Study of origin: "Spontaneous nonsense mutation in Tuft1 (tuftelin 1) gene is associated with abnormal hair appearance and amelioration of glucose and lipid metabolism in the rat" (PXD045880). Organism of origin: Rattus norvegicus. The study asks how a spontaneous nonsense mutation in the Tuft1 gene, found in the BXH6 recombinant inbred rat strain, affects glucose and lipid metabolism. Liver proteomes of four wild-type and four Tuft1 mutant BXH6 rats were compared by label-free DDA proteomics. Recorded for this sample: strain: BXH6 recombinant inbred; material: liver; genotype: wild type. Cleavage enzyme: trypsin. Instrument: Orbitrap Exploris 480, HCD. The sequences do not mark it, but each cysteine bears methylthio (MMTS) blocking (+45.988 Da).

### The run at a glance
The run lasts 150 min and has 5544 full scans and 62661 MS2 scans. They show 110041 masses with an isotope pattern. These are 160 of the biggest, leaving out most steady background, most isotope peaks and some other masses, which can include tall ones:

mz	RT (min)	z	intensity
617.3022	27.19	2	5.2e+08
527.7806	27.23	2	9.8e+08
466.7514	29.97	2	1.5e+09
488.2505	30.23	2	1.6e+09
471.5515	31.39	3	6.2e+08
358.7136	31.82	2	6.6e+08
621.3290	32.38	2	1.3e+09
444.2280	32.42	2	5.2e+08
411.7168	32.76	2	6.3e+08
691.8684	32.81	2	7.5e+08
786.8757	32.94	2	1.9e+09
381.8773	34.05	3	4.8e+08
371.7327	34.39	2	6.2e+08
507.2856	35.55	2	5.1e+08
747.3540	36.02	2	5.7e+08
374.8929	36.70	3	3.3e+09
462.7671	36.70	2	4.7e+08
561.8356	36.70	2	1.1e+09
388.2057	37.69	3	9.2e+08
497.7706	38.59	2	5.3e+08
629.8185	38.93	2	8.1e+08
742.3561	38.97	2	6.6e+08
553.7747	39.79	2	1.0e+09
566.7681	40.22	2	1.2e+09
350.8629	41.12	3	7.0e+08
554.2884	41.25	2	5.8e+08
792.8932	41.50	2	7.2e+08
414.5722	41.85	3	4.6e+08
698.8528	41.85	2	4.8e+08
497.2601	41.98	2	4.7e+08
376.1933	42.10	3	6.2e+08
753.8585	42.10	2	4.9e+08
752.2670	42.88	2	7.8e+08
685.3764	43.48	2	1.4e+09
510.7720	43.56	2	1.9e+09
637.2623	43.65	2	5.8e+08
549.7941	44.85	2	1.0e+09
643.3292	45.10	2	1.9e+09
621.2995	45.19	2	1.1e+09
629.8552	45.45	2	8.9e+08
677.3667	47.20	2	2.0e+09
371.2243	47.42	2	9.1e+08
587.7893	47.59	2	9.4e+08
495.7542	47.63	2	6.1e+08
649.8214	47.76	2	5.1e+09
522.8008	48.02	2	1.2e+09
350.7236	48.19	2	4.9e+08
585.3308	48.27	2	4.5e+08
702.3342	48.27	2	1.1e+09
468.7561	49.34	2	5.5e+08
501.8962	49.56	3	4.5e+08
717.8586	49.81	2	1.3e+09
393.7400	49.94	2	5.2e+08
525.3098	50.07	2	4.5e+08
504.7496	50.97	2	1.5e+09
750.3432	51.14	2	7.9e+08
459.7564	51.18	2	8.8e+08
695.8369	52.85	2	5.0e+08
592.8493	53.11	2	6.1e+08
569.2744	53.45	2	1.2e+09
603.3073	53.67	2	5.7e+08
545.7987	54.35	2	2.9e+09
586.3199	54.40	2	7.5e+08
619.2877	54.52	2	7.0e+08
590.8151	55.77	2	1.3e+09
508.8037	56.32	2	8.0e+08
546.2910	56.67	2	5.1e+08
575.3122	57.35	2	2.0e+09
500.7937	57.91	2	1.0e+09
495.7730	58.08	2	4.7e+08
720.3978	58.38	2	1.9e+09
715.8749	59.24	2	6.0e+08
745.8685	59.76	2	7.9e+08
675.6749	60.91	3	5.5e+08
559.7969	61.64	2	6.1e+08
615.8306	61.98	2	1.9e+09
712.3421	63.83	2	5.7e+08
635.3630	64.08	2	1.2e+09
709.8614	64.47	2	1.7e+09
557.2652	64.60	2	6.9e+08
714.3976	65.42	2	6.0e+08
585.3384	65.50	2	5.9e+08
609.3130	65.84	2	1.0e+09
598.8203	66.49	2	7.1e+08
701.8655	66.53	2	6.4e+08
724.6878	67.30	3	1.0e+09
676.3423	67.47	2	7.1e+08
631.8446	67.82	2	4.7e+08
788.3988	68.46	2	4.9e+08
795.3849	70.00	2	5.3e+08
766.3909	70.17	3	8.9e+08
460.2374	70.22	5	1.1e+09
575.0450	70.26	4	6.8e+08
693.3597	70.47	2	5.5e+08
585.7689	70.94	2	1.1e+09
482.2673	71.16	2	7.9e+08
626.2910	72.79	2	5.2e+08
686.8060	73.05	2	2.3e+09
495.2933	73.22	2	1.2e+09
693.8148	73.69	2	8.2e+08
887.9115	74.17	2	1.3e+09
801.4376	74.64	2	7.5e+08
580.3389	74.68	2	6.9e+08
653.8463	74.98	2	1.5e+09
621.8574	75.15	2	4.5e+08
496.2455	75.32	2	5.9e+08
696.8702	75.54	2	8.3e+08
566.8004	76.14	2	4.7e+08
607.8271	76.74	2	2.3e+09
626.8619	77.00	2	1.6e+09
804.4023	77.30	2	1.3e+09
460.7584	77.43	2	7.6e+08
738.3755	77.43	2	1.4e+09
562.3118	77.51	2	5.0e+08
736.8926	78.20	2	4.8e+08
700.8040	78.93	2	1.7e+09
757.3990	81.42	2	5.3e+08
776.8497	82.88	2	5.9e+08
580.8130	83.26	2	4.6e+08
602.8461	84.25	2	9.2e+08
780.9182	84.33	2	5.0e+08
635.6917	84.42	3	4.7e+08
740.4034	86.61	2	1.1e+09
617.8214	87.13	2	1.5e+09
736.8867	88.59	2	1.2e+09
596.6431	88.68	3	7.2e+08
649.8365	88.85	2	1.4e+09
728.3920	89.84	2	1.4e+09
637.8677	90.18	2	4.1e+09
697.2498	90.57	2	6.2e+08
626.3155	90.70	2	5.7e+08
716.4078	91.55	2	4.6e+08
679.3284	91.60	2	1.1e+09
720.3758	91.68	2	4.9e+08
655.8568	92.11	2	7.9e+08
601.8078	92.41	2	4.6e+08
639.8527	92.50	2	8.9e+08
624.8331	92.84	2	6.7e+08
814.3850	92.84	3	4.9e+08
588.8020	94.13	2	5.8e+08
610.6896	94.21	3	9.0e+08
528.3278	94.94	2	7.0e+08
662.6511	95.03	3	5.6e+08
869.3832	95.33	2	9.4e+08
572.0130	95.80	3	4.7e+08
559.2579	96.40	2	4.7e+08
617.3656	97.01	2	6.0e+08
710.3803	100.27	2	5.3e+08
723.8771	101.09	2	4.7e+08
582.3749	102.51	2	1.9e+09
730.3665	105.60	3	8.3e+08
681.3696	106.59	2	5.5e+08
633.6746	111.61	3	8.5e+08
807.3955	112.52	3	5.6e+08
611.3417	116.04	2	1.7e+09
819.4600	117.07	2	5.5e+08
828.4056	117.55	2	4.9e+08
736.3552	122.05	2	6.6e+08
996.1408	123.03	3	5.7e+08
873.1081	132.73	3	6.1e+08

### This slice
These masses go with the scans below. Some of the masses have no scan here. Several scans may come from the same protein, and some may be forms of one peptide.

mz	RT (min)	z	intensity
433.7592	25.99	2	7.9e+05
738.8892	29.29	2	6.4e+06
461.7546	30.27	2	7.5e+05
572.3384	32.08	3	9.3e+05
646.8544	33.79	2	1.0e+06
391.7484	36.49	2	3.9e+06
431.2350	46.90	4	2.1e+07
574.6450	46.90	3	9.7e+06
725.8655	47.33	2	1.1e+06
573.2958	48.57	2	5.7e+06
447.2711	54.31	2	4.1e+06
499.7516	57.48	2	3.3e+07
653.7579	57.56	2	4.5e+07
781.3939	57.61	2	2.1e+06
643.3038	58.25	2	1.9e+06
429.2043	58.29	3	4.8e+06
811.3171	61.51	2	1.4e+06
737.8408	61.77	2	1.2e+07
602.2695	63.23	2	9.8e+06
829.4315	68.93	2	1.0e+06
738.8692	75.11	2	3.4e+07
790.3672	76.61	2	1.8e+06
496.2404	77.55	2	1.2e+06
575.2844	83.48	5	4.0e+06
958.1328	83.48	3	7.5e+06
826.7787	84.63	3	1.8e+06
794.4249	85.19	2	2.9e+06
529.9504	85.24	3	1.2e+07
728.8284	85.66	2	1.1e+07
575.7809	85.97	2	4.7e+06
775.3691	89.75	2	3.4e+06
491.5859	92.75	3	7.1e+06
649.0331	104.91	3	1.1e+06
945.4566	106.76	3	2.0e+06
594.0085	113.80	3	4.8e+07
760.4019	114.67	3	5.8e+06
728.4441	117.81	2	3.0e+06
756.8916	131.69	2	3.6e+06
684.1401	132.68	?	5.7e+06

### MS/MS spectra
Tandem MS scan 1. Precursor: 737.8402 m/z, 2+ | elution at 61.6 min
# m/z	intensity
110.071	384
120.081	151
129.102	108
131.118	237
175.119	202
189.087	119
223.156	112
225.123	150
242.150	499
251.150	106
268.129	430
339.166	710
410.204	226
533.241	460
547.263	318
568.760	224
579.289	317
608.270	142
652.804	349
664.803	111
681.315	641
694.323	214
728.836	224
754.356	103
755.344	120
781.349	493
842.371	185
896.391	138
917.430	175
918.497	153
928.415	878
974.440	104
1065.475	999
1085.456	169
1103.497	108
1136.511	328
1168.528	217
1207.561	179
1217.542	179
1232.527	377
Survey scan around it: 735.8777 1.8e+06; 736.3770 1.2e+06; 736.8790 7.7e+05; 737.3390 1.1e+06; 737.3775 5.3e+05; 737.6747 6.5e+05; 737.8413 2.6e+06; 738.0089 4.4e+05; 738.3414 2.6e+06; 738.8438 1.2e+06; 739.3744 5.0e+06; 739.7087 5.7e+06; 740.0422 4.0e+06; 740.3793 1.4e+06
Proposed peptide: [Acetyl]-AGPAAHFSDEQFR
Chance of being right: 99%
Close rivals: n/a
Identified fragments: 175.119 [y1], 579.289 [y4], 928.415 [y7], 1065.475 [y8], 533.241 [y8(2+)], 1136.511 [y9], 568.760 [y9(2+)], 652.804 [y11(2+)], 681.315 [y12(2+)], 268.129 [b3], 339.166 [b4], 410.204 [b5], 547.263 [b6], 896.391 [b9], 728.836 [prec-H2O(2+)], 110.071 [immonium H], 120.081 [immonium F]

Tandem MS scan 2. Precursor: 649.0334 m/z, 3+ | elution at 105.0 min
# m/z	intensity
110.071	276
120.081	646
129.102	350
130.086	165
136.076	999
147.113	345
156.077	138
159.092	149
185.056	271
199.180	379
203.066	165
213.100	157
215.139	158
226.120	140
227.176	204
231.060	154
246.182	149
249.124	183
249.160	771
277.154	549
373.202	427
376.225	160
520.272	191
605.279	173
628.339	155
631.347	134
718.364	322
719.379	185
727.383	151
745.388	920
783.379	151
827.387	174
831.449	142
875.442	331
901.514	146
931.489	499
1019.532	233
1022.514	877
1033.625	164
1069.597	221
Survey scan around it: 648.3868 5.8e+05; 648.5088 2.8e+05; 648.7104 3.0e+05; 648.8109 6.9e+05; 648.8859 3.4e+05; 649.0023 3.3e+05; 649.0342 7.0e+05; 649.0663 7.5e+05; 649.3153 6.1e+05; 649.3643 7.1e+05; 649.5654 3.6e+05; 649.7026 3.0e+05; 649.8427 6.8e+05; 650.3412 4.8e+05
Proposed peptide: IYVVLAQNISVPQFPEK
Chance of being right: 99%
Close rivals: n/a
Identified fragments: 147.113 [y1], 520.272 [y4], 745.388 [y6], 931.489 [y8], 277.154 [b2], 376.225 [b3], 901.514 [b8], 129.102 [y1-H2O], 130.086 [y1-NH3], 727.383 [y6-H2O], 249.160 [a2], 226.120 [int PQ], 120.081 [immonium F], 136.076 [immonium Y]

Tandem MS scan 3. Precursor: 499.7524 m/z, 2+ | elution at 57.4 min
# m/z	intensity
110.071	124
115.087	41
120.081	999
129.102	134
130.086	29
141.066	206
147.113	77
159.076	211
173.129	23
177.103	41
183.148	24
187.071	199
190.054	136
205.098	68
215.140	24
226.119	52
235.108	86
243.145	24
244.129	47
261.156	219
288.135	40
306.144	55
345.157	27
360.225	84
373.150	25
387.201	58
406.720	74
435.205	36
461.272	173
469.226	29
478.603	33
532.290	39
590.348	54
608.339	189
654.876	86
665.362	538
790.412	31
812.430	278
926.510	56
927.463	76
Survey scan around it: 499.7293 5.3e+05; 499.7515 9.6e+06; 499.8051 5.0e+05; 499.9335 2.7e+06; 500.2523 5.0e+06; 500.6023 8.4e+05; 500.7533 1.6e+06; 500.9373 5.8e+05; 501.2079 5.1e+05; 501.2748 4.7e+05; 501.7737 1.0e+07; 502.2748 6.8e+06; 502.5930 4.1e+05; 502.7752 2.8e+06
Proposed peptide: ADFGFTVNK
Chance of being right: 99%
Close rivals: n/a
Identified fragments: 147.113 [y1], 261.156 [y2], 360.225 [y3], 461.272 [y4], 608.339 [y5], 665.362 [y6], 812.430 [y7], 406.720 [y7(2+)], 927.463 [y8], 187.071 [b2], 129.102 [y1-H2O], 130.086 [y1-NH3], 243.145 [y2-H2O], 244.129 [y2-NH3], 373.150 [b4-H2O], 159.076 [a2], 306.144 [a3], 177.103 [int FG-CO], 205.098 [int FG], 120.081 [immonium F]

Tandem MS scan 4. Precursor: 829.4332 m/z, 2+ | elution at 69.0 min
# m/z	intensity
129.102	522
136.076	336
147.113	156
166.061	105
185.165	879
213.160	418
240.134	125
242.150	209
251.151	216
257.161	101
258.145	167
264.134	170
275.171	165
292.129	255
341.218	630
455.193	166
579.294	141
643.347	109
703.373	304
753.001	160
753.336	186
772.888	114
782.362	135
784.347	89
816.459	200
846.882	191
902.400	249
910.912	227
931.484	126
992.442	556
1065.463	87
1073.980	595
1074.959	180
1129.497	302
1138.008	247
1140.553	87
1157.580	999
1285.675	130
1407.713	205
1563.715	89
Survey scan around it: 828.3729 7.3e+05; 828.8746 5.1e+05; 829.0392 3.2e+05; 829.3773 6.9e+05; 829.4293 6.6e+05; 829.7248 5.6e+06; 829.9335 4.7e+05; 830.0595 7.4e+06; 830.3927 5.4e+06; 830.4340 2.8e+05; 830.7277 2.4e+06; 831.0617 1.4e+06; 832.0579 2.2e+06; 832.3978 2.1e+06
Proposed peptide: IHSVDLQATGLDGFGK
Chance of being right: 60%
Close rivals: n/a
Identified fragments: 147.113 [y1], 1407.713 [y14], 772.888 [y15(2+)], 251.151 [b2], 129.102 [y1-H2O]

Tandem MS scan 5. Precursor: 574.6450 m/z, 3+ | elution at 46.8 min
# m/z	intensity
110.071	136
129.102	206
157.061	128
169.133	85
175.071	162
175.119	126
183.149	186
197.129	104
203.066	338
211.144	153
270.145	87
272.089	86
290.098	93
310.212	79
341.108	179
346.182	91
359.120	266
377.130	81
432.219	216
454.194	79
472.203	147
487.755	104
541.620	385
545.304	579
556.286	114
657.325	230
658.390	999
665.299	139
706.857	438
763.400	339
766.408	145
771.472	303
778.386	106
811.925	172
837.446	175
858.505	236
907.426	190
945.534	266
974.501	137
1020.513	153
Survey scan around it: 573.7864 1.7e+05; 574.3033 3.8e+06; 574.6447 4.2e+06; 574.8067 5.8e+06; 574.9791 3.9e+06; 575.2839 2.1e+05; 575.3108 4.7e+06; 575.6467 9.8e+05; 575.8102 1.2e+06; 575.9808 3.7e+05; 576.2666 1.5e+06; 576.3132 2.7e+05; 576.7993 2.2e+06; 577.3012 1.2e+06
Proposed peptide: VPLVAMHHAYVVTER
Chance of being right: 99%
Close rivals: n/a
Identified fragments: 175.119 [y1], 766.408 [y6], 837.446 [y7], 974.501 [y8], 487.755 [y8(2+)], 556.286 [y9(2+)], 657.325 [y11(2+)], 706.857 [y12(2+)], 763.400 [y13(2+)], 811.925 [y14(2+)], 541.620 [y14(3+)], 197.129 [b2], 310.212 [b3], 169.133 [a2], 110.071 [immonium H]

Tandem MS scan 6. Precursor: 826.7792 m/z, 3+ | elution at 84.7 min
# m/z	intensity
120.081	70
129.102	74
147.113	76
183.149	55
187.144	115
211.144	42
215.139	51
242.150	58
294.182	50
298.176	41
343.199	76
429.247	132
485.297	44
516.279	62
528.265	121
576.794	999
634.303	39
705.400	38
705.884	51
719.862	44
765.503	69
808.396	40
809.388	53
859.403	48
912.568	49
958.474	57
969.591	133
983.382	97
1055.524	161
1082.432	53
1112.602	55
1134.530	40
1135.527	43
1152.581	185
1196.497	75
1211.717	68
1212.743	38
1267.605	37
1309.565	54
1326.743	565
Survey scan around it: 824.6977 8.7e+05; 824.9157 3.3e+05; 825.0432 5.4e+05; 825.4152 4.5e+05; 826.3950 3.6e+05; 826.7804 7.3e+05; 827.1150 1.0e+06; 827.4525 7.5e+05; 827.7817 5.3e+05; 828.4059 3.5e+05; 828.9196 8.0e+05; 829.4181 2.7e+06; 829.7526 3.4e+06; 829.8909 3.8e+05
Proposed peptide: VIRPLSVFGLEDPPGGHGEVQFK
Chance of being right: 90%
Close rivals: n/a
Identified fragments: 147.113 [y1], 294.182 [y2], 958.474 [y9], 1055.524 [y10], 528.265 [y10(2+)], 1152.581 [y11], 576.794 [y11(2+)], 1267.605 [y12], 634.303 [y12(2+)], 765.503 [b7], 912.568 [b8], 969.591 [b9], 485.297 [b9(2+)], 1211.717 [b11], 1326.743 [b12], 129.102 [y1-H2O], 183.149 [int PL-CO], 211.144 [int PL], 298.176 [int PLS], 120.081 [immonium F]

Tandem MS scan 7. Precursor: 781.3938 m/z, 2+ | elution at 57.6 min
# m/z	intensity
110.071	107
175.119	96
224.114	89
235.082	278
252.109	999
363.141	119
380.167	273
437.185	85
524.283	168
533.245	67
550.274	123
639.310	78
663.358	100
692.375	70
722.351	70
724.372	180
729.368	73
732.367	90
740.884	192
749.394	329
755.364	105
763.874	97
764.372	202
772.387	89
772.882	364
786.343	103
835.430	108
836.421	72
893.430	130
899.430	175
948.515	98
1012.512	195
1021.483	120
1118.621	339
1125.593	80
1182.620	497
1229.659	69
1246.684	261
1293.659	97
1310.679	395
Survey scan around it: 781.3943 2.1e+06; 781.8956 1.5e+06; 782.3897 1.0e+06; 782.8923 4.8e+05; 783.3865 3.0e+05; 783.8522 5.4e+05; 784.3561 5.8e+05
Proposed peptide: NHQGLLLM[Oxidation]DTTFR
Chance of being right: 99%
Close rivals: n/a
Identified fragments: 175.119 [y1], 524.283 [y4], 639.310 [y5], 786.343 [y6], 899.430 [y7], 1012.512 [y8], 1125.593 [y9], 1182.620 [y10], 1310.679 [y11], 724.372 [y12(2+)], 252.109 [b2], 380.167 [b3], 437.185 [b4], 550.274 [b5], 663.358 [b6], 722.351 [y6-CH4SO], 835.430 [y7-CH4SO], 948.515 [y8-CH4SO], 1118.621 [y10-CH4SO], 1246.684 [y11-CH4SO], 1293.659 [y11-NH3], 692.375 [y12-CH4SO(2+)], 235.082 [b2-NH3], 363.141 [b3-NH3], 533.245 [b5-NH3], 1021.483 [b9-NH3], 224.114 [a2], 749.394 [prec-CH4SO(2+)], 772.387 [prec-H2O(2+)], 772.882 [prec-NH3(2+)], 110.071 [immonium H]

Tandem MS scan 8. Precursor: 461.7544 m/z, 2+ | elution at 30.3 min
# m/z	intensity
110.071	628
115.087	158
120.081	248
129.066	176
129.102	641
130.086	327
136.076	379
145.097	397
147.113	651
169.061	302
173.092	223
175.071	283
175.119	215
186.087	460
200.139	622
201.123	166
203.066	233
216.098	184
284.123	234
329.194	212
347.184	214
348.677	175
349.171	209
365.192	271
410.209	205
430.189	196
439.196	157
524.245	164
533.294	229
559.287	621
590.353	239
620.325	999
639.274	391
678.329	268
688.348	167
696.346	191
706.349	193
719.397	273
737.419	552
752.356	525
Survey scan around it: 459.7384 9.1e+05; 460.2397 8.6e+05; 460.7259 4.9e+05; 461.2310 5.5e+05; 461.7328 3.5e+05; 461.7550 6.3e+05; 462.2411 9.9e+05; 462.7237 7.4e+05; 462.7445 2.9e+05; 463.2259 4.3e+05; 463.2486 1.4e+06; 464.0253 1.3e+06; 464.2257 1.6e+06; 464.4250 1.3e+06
Proposed peptide: GQFTTIQK
Chance of being right: 90%
Close rivals: n/a
Identified fragments: 147.113 [y1], 590.353 [y5], 737.419 [y6], 186.087 [b2], 129.102 [y1-H2O], 130.086 [y1-NH3], 719.397 [y6-H2O], 169.061 [b2-NH3], 120.081 [immonium F]

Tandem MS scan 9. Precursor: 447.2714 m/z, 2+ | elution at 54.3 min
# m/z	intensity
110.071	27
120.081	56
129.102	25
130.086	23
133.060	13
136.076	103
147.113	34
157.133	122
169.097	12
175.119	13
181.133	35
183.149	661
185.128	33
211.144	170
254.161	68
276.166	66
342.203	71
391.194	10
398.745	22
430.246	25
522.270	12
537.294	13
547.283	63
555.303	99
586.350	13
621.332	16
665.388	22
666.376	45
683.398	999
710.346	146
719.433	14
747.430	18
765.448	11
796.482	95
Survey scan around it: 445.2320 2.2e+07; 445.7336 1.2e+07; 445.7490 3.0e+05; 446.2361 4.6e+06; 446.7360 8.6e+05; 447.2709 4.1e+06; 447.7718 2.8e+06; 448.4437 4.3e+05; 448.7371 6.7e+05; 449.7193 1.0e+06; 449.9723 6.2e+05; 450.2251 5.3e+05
Proposed peptide: no reliable match

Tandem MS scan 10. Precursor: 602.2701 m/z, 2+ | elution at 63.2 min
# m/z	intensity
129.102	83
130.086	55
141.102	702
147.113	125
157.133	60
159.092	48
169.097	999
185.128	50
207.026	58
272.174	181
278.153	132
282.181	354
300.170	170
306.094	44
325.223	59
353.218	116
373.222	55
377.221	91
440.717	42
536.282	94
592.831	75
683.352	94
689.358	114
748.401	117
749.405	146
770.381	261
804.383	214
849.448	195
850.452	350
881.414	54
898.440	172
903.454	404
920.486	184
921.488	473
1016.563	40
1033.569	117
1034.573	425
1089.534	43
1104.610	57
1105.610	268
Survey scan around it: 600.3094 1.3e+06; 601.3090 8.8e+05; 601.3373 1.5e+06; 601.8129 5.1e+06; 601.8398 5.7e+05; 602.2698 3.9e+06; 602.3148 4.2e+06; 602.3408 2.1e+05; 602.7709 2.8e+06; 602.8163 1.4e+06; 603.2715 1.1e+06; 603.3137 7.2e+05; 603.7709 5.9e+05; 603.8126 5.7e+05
Proposed peptide: CGVQSFYTPR
Chance of being right: 90%
Close rivals: n/a
Identified fragments: 272.174 [y2], 373.222 [y3], 536.282 [y4], 683.352 [y5], 770.381 [y6], 898.440 [y7], 207.026 [b2], 306.094 [b3], 881.414 [y7-NH3], 440.717 [y7-H2O(2+)]

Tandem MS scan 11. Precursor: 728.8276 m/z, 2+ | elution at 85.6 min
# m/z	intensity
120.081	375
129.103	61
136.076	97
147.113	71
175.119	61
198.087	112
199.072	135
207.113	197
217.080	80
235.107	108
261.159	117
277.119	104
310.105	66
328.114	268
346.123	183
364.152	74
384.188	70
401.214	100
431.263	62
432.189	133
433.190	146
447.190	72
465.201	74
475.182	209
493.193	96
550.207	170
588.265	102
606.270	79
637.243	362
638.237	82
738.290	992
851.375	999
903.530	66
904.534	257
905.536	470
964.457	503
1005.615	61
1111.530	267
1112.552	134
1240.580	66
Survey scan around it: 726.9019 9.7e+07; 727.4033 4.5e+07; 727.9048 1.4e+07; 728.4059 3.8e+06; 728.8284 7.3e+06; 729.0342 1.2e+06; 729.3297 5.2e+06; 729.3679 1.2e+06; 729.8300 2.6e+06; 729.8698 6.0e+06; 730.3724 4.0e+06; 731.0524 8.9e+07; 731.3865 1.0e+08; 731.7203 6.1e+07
Proposed peptide: ESEFLLTSCPER
Chance of being right: 99%
Close rivals: n/a
Identified fragments: 175.119 [y1], 401.214 [y3], 550.207 [y4], 637.243 [y5], 738.290 [y6], 851.375 [y7], 964.457 [y8], 1111.530 [y9], 1240.580 [y10], 217.080 [b2], 346.123 [b3], 493.193 [b4], 606.270 [b5], 384.188 [y3-NH3], 199.072 [b2-H2O], 328.114 [b3-H2O], 475.182 [b4-H2O], 588.265 [b5-H2O], 465.201 [a4], 261.159 [int FL], 277.119 [int EF], 364.152 [int SEF], 120.081 [immonium F]

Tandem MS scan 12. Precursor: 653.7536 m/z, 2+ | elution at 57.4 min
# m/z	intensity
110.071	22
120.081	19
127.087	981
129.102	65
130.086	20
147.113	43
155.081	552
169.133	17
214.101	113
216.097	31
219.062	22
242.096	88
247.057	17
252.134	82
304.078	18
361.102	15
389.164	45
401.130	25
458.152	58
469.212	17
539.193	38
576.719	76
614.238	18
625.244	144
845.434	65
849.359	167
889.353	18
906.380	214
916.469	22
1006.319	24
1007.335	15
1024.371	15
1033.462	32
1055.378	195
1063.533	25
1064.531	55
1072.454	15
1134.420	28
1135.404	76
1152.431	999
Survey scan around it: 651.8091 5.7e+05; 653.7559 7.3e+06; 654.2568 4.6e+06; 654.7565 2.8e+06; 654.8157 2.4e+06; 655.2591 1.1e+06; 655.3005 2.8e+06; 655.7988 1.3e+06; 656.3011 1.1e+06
Proposed peptide: GPPCGPVNCNEK
Chance of being right: 99%
Close rivals: n/a
Identified fragments: 147.113 [y1], 539.193 [y4], 849.359 [y7], 906.380 [y8], 1055.378 [y9], 1152.431 [y10], 576.719 [y10(2+)], 625.244 [y11(2+)], 155.081 [b2], 252.134 [b3], 401.130 [b4], 458.152 [b5], 129.102 [y1-H2O], 130.086 [y1-NH3], 889.353 [y8-NH3], 1134.420 [y10-H2O], 1135.404 [y10-NH3], 127.087 [a2], 219.062 [int PC-CO], 247.057 [int PC], 304.078 [int PCG], 614.238 [int PCGPVN]

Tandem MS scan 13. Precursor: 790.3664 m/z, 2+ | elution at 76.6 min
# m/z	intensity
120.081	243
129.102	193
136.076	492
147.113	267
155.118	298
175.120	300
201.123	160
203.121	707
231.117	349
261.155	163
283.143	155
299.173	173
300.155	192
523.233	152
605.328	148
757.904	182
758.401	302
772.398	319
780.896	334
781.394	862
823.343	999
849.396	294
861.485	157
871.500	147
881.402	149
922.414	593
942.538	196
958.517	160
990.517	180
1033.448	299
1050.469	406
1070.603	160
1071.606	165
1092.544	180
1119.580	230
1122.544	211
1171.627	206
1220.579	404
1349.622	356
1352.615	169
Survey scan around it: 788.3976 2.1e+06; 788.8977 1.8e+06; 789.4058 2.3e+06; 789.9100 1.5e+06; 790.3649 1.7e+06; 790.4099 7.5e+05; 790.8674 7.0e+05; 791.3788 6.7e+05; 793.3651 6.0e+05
Proposed peptide: VMEGLQVGNECLNK
Chance of being right: 99%
Close rivals: n/a
Identified fragments: 147.113 [y1], 261.155 [y2], 523.233 [y4], 823.343 [y7], 922.414 [y8], 1050.469 [y9], 1220.579 [y11], 1349.622 [y12], 231.117 [b2], 129.102 [y1-H2O], 1033.448 [y9-NH3], 203.121 [a2], 299.173 [int GLQ], 300.155 [int EGL]

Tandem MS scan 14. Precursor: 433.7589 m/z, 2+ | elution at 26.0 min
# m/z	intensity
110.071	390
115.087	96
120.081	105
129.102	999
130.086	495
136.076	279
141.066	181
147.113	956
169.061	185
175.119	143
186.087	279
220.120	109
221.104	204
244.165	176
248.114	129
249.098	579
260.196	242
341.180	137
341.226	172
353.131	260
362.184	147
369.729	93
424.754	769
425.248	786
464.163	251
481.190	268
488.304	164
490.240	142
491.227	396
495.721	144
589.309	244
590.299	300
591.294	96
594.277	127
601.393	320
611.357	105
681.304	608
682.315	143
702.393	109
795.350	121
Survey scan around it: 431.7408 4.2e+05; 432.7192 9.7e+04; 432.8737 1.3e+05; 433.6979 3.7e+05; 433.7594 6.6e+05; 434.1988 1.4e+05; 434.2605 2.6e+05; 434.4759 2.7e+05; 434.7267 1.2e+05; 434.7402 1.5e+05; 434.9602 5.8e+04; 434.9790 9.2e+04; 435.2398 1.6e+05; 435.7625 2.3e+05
Proposed peptide: QHIEVLK
Chance of being right: 99%
Close rivals: n/a
Identified fragments: 147.113 [y1], 260.196 [y2], 488.304 [y4], 601.393 [y5], 369.729 [y6(2+)], 129.102 [y1-H2O], 130.086 [y1-NH3], 248.114 [b2-H2O], 249.098 [b2-NH3], 362.184 [b3-NH3], 490.240 [b4-H2O], 491.227 [b4-NH3], 589.309 [b5-H2O], 702.393 [b6-H2O], 424.754 [prec-H2O(2+)], 425.248 [prec-NH3(2+)], 110.071 [immonium H]

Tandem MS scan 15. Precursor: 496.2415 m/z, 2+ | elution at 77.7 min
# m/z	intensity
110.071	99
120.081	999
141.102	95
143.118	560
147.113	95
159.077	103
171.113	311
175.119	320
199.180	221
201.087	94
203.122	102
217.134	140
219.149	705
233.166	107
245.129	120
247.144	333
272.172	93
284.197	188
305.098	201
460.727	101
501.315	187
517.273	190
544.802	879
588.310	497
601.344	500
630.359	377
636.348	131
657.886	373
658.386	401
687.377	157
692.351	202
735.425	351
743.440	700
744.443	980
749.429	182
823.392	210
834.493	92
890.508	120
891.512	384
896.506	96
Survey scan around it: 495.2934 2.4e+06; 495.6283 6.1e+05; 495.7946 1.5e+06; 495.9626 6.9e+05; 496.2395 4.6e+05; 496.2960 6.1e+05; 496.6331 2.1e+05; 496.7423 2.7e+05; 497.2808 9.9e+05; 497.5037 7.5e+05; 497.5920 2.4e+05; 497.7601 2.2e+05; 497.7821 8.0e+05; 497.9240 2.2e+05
Proposed peptide: [Acetyl]-MMVAAAAER
Chance of being right: 90%
Close rivals: n/a
Identified fragments: 175.119 [y1], 517.273 [y5], 588.310 [y6], 687.377 [y7], 305.098 [b2]

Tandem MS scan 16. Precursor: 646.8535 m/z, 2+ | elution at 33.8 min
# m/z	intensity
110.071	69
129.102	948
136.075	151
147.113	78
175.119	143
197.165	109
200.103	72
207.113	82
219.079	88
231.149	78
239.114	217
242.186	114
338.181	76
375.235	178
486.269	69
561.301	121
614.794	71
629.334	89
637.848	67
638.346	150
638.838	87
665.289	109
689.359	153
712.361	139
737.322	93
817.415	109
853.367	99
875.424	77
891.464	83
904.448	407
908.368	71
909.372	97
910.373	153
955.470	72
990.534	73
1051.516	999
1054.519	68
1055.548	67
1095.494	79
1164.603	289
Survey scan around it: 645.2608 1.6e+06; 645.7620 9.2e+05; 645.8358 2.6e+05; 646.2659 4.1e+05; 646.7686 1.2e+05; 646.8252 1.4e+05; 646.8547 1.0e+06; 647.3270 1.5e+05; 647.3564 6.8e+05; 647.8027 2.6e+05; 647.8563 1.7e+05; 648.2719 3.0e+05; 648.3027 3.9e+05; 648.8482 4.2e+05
Proposed peptide: KIFSQQADLSR
Chance of being right: 99%
Close rivals: n/a
Identified fragments: 175.119 [y1], 375.235 [y3], 561.301 [y5], 689.359 [y6], 817.415 [y7], 904.448 [y8], 1051.516 [y9], 1164.603 [y10], 242.186 [b2], 637.848 [prec-H2O(2+)], 200.103 [int QA]

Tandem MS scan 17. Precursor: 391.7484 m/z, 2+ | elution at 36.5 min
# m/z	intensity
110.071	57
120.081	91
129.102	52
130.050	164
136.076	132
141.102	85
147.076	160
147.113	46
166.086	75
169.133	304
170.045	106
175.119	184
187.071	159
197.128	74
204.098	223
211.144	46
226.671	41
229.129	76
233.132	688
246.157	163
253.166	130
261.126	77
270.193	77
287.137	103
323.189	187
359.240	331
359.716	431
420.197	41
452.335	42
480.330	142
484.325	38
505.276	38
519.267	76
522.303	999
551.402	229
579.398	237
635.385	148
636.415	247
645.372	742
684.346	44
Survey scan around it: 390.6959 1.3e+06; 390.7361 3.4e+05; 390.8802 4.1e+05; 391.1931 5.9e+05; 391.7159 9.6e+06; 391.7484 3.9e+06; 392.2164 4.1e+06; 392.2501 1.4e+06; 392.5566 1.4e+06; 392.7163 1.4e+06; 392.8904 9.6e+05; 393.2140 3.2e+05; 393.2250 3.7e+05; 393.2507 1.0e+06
Proposed peptide: IRPLVGQ
Chance of being right: 95%
Close rivals: n/a
Identified fragments: 147.076 [y1], 204.098 [y2], 270.193 [b2], 480.330 [b4], 579.398 [b5], 636.415 [b6], 130.050 [y1-NH3], 187.071 [y2-NH3], 253.166 [b2-NH3], 452.335 [a4], 551.402 [a5]

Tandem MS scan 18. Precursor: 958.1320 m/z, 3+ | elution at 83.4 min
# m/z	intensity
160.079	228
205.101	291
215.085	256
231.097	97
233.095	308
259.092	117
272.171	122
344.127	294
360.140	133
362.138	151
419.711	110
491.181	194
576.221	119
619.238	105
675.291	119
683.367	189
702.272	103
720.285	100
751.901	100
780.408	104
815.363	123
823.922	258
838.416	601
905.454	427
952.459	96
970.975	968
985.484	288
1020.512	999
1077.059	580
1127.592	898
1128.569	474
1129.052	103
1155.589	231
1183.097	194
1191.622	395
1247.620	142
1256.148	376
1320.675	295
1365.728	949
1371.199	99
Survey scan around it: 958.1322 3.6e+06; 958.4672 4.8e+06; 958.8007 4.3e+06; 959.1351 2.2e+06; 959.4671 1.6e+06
Proposed peptide: MTEEQTLVMYSGHPLGLFPSSSHAPR
Chance of being right: 99%
Close rivals: n/a
Identified fragments: 272.171 [y2], 838.416 [y8], 419.711 [y8(2+)], 985.484 [y9], 1155.589 [y11], 1365.728 [y13], 683.367 [y13(2+)], 751.901 [y14(2+)], 780.408 [y15(2+)], 823.922 [y16(2+)], 905.454 [y17(2+)], 970.975 [y18(2+)], 1020.512 [y19(2+)], 1077.059 [y20(2+)], 233.095 [b2], 362.138 [b3], 491.181 [b4], 619.238 [b5], 720.285 [b6], 1183.097 [y22-NH3(2+)], 1247.620 [y23-NH3(2+)], 215.085 [b2-H2O], 344.127 [b3-H2O], 702.272 [b6-H2O], 815.363 [b7-H2O], 205.101 [a2], 952.459 [prec-NH3(3+)], 231.097 [int TE], 259.092 [int EE], 360.140 [int TEE]

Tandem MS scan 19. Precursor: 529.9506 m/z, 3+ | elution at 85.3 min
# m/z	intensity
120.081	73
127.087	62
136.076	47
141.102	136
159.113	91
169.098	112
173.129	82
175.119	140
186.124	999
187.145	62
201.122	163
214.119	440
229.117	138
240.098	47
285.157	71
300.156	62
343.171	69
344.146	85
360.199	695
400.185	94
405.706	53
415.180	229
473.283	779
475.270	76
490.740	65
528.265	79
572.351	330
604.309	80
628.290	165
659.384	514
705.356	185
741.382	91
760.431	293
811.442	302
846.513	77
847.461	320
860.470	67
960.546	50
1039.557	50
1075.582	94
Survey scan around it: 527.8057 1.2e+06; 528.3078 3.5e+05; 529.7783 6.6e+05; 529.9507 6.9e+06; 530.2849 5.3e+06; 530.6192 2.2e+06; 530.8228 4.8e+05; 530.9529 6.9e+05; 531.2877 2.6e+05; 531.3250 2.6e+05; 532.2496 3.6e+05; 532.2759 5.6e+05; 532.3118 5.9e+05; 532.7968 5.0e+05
Proposed peptide: NVADIDLSTSVLGQR
Chance of being right: 99%
Close rivals: n/a
Identified fragments: 175.119 [y1], 360.199 [y3], 473.283 [y4], 572.351 [y5], 659.384 [y6], 760.431 [y7], 847.461 [y8], 960.546 [y9], 1075.582 [y10], 214.119 [b2], 285.157 [b3], 400.185 [b4], 628.290 [b6], 741.382 [b7], 343.171 [y3-NH3], 186.124 [a2], 173.129 [int LS-CO], 201.122 [int LS], 229.117 [int DI], 300.156 [int ADI], 344.146 [int DID], 415.180 [int ADID]

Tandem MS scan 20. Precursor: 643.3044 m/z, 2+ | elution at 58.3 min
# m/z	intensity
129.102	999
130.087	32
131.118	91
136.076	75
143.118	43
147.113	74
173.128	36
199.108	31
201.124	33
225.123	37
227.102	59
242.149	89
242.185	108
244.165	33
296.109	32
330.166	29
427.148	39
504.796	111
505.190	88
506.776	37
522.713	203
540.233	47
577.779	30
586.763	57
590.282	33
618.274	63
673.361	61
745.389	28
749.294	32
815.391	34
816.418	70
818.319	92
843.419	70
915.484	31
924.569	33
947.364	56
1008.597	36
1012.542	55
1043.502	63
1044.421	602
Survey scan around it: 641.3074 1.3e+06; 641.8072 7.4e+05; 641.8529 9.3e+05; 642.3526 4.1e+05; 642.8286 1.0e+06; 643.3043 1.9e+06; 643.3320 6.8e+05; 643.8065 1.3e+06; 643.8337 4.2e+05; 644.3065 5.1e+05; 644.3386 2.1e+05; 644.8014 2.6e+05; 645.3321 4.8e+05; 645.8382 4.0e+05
Proposed peptide: LKPEYDIMCK
Chance of being right: 99%
Close rivals: n/a
Identified fragments: 147.113 [y1], 296.109 [y2], 427.148 [y3], 540.233 [y4], 818.319 [y6], 947.364 [y7], 1044.421 [y8], 522.713 [y8(2+)], 586.763 [y9(2+)], 242.185 [b2], 129.102 [y1-H2O], 130.087 [y1-NH3], 505.190 [int PEYD], 618.274 [int PEYDI], 136.076 [immonium Y]

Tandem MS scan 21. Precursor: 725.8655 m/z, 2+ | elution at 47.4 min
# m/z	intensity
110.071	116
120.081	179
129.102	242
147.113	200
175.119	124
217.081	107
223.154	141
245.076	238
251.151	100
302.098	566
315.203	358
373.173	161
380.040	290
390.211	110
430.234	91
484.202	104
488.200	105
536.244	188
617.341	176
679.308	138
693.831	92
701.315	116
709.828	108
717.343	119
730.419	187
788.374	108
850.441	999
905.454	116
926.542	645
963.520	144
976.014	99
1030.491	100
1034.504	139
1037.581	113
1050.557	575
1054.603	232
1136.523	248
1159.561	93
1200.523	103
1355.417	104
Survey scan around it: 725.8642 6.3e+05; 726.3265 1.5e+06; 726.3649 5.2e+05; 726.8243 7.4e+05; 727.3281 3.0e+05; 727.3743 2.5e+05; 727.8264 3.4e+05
Proposed peptide: DEGVSLPSHVDPAK
Chance of being right: 99%
Close rivals: n/a
Identified fragments: 147.113 [y1], 315.203 [y3], 430.234 [y4], 850.441 [y8], 963.520 [y9], 1050.557 [y10], 245.076 [b2], 302.098 [b3], 488.200 [b5], 1136.523 [b11], 129.102 [y1-H2O], 217.081 [a2], 717.343 [prec-NH3(2+)], 373.173 [int EGVS], 536.244 [int PSHVD], 110.071 [immonium H]

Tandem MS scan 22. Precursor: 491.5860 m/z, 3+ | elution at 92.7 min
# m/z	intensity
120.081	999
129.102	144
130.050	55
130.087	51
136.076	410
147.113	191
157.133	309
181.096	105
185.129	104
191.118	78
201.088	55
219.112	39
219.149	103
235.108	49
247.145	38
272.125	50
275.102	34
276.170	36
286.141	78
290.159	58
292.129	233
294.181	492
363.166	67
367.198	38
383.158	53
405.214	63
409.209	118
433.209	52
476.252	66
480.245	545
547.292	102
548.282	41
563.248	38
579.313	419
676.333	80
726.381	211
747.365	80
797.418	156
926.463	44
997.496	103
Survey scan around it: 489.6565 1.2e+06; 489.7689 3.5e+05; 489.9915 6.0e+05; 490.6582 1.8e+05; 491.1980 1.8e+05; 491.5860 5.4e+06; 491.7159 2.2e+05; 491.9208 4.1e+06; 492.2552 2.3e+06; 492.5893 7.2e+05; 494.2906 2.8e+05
Proposed peptide: ALYQAEAFVADFK
Chance of being right: 99%
Close rivals: n/a
Identified fragments: 147.113 [y1], 294.181 [y2], 409.209 [y3], 480.245 [y4], 579.313 [y5], 290.159 [y5(2+)], 726.381 [y6], 797.418 [y7], 926.463 [y8], 997.496 [y9], 185.129 [b2], 476.252 [b4], 547.292 [b5], 676.333 [b6], 747.365 [b7], 129.102 [y1-H2O], 130.087 [y1-NH3], 276.170 [y2-H2O], 157.133 [a2], 191.118 [int AF-CO], 201.088 [int AE], 219.112 [int AF], 219.149 [int FV-CO], 247.145 [int FV], 272.125 [int AEA], 286.141 [int VAD], 292.129 [int YQ], 363.166 [int YQA], 405.214 [int LYQ], 433.209 [int FVAD], 120.081 [immonium F], 136.076 [immonium Y]

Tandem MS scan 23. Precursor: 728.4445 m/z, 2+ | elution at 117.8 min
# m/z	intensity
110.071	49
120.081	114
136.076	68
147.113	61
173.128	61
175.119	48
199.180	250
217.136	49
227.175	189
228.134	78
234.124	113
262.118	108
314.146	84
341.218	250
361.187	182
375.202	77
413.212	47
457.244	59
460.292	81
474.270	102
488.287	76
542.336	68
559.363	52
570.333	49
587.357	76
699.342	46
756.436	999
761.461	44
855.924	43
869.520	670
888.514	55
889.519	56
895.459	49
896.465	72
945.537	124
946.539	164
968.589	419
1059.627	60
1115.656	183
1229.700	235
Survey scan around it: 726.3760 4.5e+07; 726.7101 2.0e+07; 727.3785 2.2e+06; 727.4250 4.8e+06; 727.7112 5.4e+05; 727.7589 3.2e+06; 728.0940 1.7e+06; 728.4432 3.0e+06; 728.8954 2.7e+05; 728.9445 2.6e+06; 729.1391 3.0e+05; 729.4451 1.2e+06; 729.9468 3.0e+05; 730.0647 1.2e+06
Proposed peptide: LLNFVLPNISLGR
Chance of being right: 90%
Close rivals: n/a
Identified fragments: 175.119 [y1], 756.436 [y7], 869.520 [y8], 968.589 [y9], 1115.656 [y10], 1229.700 [y11], 227.175 [b2], 341.218 [b3], 488.287 [b4], 587.357 [b5], 570.333 [b5-NH3], 199.180 [a2], 460.292 [a4], 559.363 [a5], 228.134 [int LN], 234.124 [int NF-CO], 262.118 [int NF], 361.187 [int NFV], 375.202 [int LNF], 474.270 [int LNFV], 120.081 [immonium F]

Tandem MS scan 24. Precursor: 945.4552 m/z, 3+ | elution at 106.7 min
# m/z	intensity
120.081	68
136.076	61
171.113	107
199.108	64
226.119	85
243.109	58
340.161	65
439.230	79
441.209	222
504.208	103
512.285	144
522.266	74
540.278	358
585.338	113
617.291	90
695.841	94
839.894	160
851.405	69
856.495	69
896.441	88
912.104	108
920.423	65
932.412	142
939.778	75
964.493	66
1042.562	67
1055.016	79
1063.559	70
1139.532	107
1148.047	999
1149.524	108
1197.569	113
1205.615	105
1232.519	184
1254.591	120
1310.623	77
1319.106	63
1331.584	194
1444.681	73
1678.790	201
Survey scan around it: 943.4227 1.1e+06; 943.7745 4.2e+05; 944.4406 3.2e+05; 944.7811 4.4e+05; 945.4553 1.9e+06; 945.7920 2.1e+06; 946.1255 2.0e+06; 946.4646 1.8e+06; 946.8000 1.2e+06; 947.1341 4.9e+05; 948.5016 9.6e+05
Proposed peptide: TPQNVPYQDLPHLVNADGQYLFCR
Chance of being right: 90%
Close rivals: n/a
Identified fragments: 932.412 [y7], 1232.519 [y10], 1331.584 [y11], 1444.681 [y12], 1678.790 [y14], 839.894 [y14(2+)], 896.441 [y15(2+)], 1148.047 [y19(2+)], 1197.569 [y20(2+)], 1254.591 [y21(2+)], 199.108 [b2], 441.209 [b4], 540.278 [b5], 695.841 [b12(2+)], 522.266 [b5-H2O], 1139.532 [b10-NH3], 171.113 [a2], 512.285 [a5], 939.778 [prec-NH3(3+)], 226.119 [int PQ], 243.109 [int QN], 340.161 [int PQN], 439.230 [int PQNV], 504.208 [int PYQD], 617.291 [int PYQDL], 120.081 [immonium F], 136.076 [immonium Y]

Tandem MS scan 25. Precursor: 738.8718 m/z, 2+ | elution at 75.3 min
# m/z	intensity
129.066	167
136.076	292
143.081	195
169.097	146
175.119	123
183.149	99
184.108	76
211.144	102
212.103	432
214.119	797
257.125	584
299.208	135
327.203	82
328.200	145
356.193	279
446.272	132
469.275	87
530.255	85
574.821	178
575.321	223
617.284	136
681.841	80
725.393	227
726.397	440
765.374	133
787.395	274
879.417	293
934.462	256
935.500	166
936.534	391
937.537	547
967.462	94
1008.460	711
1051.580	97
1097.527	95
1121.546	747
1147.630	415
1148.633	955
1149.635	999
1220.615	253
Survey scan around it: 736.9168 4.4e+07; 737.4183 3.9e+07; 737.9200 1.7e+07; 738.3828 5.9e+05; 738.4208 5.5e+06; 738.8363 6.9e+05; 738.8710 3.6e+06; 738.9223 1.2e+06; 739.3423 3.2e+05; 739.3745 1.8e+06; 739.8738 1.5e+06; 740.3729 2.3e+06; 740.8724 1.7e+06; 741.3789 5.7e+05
Proposed peptide: GAQVIENCAVTGIR
Chance of being right: 99%
Close rivals: n/a
Identified fragments: 175.119 [y1], 446.272 [y4], 765.374 [y7], 879.417 [y8], 1008.460 [y9], 1121.546 [y10], 1220.615 [y11], 129.066 [b2], 257.125 [b3], 356.193 [b4], 469.275 [b5], 328.200 [y3-NH3]

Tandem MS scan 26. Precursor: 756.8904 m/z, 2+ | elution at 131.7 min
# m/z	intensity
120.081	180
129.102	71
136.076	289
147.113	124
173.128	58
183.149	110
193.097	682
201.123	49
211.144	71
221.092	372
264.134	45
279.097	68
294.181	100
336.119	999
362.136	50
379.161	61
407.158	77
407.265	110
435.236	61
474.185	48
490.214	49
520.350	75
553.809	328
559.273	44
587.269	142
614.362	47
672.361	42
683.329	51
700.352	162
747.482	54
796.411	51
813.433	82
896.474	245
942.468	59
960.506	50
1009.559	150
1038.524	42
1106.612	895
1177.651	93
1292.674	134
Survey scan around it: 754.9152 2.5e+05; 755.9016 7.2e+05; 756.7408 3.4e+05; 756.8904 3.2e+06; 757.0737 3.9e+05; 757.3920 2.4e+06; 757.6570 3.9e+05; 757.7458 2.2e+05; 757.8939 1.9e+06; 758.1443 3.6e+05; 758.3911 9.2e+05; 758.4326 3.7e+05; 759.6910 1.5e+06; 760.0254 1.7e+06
Proposed peptide: GYDAPLCNLILFK
Chance of being right: 90%
Close rivals: n/a
Identified fragments: 147.113 [y1], 294.181 [y2], 407.265 [y3], 520.350 [y4], 747.482 [y6], 896.474 [y7], 1009.559 [y8], 1106.612 [y9], 553.809 [y9(2+)], 1177.651 [y10], 1292.674 [y11], 221.092 [b2], 336.119 [b3], 407.158 [b4], 129.102 [y1-H2O], 193.097 [a2], 379.161 [a4], 183.149 [int PL-CO], 211.144 [int PL], 279.097 [int YD], 474.185 [int PLCN], 490.214 [int LCNL], 587.269 [int PLCNL], 700.352 [int PLCNLI], 120.081 [immonium F], 136.076 [immonium Y]

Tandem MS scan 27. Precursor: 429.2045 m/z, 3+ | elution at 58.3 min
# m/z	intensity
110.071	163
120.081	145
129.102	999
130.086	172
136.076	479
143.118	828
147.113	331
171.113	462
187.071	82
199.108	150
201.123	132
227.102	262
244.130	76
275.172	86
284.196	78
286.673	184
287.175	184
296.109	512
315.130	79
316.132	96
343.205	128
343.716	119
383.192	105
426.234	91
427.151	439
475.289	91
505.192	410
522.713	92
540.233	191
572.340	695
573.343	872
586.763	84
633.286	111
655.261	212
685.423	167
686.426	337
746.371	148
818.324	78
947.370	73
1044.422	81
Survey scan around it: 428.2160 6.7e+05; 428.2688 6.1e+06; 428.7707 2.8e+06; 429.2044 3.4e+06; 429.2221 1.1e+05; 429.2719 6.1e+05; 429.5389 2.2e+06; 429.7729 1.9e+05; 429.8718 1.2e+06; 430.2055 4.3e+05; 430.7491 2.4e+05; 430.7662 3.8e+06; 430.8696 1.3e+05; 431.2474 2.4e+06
The same neutral mass as scan 20, at another charge and at about the same time. Shared peaks include scan 20's y2, y3, y4, y6, y7, y8, y8(2+) and y9(2+).
Proposed peptide: LKPEYDIMCK
Chance of being right: 99%
Close rivals: n/a
Identified fragments: 147.113 [y1], 296.109 [y2], 427.151 [y3], 540.233 [y4], 655.261 [y5], 818.324 [y6], 947.370 [y7], 1044.422 [y8], 522.713 [y8(2+)], 586.763 [y9(2+)], 746.371 [b6], 129.102 [y1-H2O], 130.086 [y1-NH3], 505.192 [int PEYD], 136.076 [immonium Y]

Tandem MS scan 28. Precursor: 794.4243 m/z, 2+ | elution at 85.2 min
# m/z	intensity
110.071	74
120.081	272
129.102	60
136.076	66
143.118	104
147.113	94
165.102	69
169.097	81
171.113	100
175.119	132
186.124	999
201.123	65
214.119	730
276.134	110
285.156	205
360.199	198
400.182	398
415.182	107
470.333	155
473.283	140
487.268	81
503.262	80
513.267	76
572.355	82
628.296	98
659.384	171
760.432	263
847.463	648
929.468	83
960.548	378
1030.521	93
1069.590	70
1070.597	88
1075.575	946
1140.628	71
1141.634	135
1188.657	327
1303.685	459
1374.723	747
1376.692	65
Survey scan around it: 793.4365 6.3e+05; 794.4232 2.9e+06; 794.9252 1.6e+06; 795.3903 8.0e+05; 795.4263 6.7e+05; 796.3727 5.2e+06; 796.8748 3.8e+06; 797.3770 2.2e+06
Same neutral mass as scan 19, at another charge and at about the same time. Shared peaks include scan 19's y3, y4, y5, y6, y7, y8, y9 and y10.
Proposed peptide: NVADIDLSTSVLGQR
Chance of being right: 99%
Close rivals: n/a
Identified fragments: 175.119 [y1], 360.199 [y3], 473.283 [y4], 572.355 [y5], 659.384 [y6], 760.432 [y7], 847.463 [y8], 960.548 [y9], 1075.575 [y10], 1188.657 [y11], 1303.685 [y12], 1374.723 [y13], 214.119 [b2], 285.156 [b3], 400.182 [b4], 513.267 [b5], 628.296 [b6], 186.124 [a2], 143.118 [int VA-CO], 171.113 [int VA], 201.123 [int LS], 415.182 [int ADID]

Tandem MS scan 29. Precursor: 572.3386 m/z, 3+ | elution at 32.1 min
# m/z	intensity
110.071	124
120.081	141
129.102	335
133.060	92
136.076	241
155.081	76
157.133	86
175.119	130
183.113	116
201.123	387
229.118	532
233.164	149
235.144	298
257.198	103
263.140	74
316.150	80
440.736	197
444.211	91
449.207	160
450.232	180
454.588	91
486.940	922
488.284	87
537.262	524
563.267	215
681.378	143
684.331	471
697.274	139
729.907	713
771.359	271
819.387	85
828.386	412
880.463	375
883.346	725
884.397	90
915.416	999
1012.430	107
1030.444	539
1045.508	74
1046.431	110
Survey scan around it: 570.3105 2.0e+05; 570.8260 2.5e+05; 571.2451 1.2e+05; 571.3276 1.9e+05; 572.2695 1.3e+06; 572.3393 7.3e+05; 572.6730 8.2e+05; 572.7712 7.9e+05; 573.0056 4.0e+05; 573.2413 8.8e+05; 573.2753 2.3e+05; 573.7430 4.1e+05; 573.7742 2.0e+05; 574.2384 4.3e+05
Proposed peptide: KKPPGTLLPSAHAIER
Chance of being right: 90%
Close rivals: n/a
Identified fragments: 175.119 [y1], 488.284 [y4], 880.463 [y8], 440.736 [y8(2+)], 681.378 [y13(2+)], 454.588 [y13(3+)], 729.907 [y14(2+)], 486.940 [y14(3+)], 257.198 [b2], 129.102 [b2(2+)], 110.071 [immonium H]
Another precursor seems to contribute: LDSGSFSSTSR (2+, m/z 572.27): 229.118 [b2], 316.150 [b3], 450.232 [y4], 537.262 [y5], 684.331 [y6], 771.359 [y7], 828.386 [y8], 915.416 [y9], 1030.444 [y10]

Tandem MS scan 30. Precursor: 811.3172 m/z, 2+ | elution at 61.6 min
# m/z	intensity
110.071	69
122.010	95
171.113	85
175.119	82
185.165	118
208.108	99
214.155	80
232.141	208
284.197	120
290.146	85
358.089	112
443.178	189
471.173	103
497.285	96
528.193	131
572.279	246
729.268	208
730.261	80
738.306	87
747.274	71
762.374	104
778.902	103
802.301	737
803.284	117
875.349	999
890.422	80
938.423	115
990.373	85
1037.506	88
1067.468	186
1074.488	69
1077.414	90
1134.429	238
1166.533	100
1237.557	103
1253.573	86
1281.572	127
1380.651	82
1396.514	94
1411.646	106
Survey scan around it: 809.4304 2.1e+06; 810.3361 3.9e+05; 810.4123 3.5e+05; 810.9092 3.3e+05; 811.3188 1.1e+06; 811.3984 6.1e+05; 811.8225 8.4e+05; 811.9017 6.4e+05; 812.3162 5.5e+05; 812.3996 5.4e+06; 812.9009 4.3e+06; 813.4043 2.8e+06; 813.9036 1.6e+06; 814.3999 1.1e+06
Proposed peptide: QPCLGSDPGCPQDGR
Chance of being right: 99%
Close rivals: n/a
Identified fragments: 175.119 [y1], 232.141 [y2], 572.279 [y5], 875.349 [y8], 990.373 [y9], 1077.414 [y10], 1134.429 [y11], 1396.514 [y13], 747.274 [b7], 208.108 [b2-H2O], 358.089 [b3-NH3], 471.173 [b4-NH3], 528.193 [b5-NH3], 729.268 [b7-H2O], 730.261 [b7-NH3], 171.113 [int LG]

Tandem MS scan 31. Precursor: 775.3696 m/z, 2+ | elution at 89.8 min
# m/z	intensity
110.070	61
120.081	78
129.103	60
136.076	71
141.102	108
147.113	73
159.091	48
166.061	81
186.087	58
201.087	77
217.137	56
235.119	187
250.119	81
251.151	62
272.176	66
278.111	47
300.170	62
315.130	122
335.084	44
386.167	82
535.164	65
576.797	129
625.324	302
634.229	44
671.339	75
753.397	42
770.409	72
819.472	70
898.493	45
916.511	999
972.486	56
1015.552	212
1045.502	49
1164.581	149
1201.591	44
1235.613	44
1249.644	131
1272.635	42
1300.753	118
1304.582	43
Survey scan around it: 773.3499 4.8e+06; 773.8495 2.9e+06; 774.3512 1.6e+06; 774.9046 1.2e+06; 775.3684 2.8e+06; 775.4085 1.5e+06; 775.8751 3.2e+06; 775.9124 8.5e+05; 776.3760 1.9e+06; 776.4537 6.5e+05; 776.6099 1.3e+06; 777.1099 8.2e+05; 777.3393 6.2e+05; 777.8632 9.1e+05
Proposed peptide: AENACVPPFTVEVK
Chance of being right: 90%
Close rivals: n/a
Identified fragments: 147.113 [y1], 916.511 [y8], 1164.581 [y10], 1235.613 [y11], 201.087 [b2], 315.130 [b3], 386.167 [b4], 535.164 [b5], 634.229 [b6], 129.103 [y1-H2O], 186.087 [int NA], 335.084 [int NAC], 671.339 [int PPFTVE], 120.081 [immonium F]

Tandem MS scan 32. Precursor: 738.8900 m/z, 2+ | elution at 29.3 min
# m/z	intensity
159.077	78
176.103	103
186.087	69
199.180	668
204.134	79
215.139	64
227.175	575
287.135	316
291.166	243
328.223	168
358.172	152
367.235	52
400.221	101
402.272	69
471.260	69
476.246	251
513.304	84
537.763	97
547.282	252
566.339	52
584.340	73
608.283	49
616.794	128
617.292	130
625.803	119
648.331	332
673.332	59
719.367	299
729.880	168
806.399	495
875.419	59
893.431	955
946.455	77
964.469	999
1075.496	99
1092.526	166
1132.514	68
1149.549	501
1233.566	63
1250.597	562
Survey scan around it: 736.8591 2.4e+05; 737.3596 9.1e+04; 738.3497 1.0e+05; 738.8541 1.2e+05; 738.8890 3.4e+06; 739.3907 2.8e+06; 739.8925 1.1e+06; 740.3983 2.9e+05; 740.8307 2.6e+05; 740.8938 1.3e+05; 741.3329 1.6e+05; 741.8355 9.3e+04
Proposed peptide: LLTGQASSATAGQSGK
Chance of being right: 99%
Close rivals: n/a
Identified fragments: 204.134 [y2], 291.166 [y3], 476.246 [y5], 547.282 [y6], 648.331 [y7], 719.367 [y8], 806.399 [y9], 893.431 [y10], 964.469 [y11], 1092.526 [y12], 1149.549 [y13], 1250.597 [y14], 625.803 [y14(2+)], 227.175 [b2], 328.223 [b3], 513.304 [b5], 584.340 [b6], 875.419 [y10-H2O], 946.455 [y11-H2O], 1075.496 [y12-NH3], 537.763 [y12-H2O(2+)], 1132.514 [y13-NH3], 1233.566 [y14-NH3], 616.794 [y14-H2O(2+)], 617.292 [y14-NH3(2+)], 673.332 [y15-H2O(2+)], 367.235 [b4-H2O], 199.180 [a2], 729.880 [prec-H2O(2+)], 159.077 [int TG], 186.087 [int GQ], 215.139 [int LT], 287.135 [int TGQ], 358.172 [int TGQA], 400.221 [int LTGQ]

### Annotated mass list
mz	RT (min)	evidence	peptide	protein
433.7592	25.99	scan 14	QHIEVLK	Erc1 (or a close relative)
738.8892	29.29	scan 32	LLTGQASSATAGQSGK	Acad10
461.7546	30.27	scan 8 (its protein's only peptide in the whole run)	GQFTTIQK	Prorp (rests on one peptide)
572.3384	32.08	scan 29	KKPPGTLLPSAHAIER	Acad10
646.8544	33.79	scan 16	KIFSQQADLSR	Serpina3k
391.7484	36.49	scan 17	IRPLVGQ	Fga
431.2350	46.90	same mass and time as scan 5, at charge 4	VPLVAMHHAYVVTER	Sardh
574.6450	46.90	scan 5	VPLVAMHHAYVVTER	Sardh
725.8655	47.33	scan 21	DEGVSLPSHVDPAK	Tjp1
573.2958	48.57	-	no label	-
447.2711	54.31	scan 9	no label	-
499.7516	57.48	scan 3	ADFGFTVNK	Sardh
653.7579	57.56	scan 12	GPPCGPVNCNEK	Psme1
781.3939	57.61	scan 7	NHQGLLLM[Oxidation]DTTFR	Pc
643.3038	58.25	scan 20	LKPEYDIMCK	Ola1
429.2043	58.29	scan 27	LKPEYDIMCK	Ola1
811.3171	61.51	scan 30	QPCLGSDPGCPQDGR	Btd
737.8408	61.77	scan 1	[Acetyl]-AGPAAHFSDEQFR	Pctp
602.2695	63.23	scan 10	CGVQSFYTPR	Cenpv
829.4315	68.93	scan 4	IHSVDLQATGLDGFGK (uncertain)	Acad10, if the peptide is right
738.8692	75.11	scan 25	GAQVIENCAVTGIR	Sardh
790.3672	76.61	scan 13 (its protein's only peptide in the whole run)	VMEGLQVGNECLNK	Chmp6 (rests on one peptide)
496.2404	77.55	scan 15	[Acetyl]-MMVAAAAER	Mettl26
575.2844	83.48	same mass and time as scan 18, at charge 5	MTEEQTLVMYSGHPLGLFPSSSHAPR	Uroc1
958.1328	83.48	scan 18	MTEEQTLVMYSGHPLGLFPSSSHAPR	Uroc1
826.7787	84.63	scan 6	VIRPLSVFGLEDPPGGHGEVQFK	Acad10
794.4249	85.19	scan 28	NVADIDLSTSVLGQR	Hao1
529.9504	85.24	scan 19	NVADIDLSTSVLGQR	Hao1
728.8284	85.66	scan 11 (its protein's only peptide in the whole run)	ESEFLLTSCPER	Fcgrt (rests on one peptide)
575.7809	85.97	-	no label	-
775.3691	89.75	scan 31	AENACVPPFTVEVK	Gatm
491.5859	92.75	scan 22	ALYQAEAFVADFK	Serpina3k
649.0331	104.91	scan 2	IYVVLAQNISVPQFPEK	Pctp
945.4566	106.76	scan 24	TPQNVPYQDLPHLVNADGQYLFCR	Mgll
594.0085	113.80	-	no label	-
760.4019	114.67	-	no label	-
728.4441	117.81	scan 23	LLNFVLPNISLGR	Mgll
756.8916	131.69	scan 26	GYDAPLCNLILFK	Acsl4
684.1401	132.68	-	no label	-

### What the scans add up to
- Scans 1 and 2: 2 peptides of Phosphatidylcholine transfer protein (Pctp, P53809). These scans cover residues 2-14 and 130-146 of its 214 residues.
- Scans 3, 5 and 25: 3 peptides of Sarcosine dehydrogenase, mitochondrial (Sardh, Q64380). These scans cover residues 229-242, 287-301 and 856-864 of its 919 residues.
- Scans 6, 29 and 32: 3 peptides of Acyl-CoA dehydrogenase family, member 10 (Acad10, A0ABZ3NNP8). These scans cover residues 313-328, 569-584 and 868-890 of its 1100 residues. Scan 4 may belong here too.
- Scans 16 and 22: 2 peptides of Serine protease inhibitor A3K (Serpina3k, P05545). These scans cover residues 155-167 and 331-341 of its 416 residues.
- Scans 23 and 24: 2 peptides of Monoglyceride lipase (Mgll, Q8R431). These scans cover residues 10-33 and 166-178 of its 303 residues.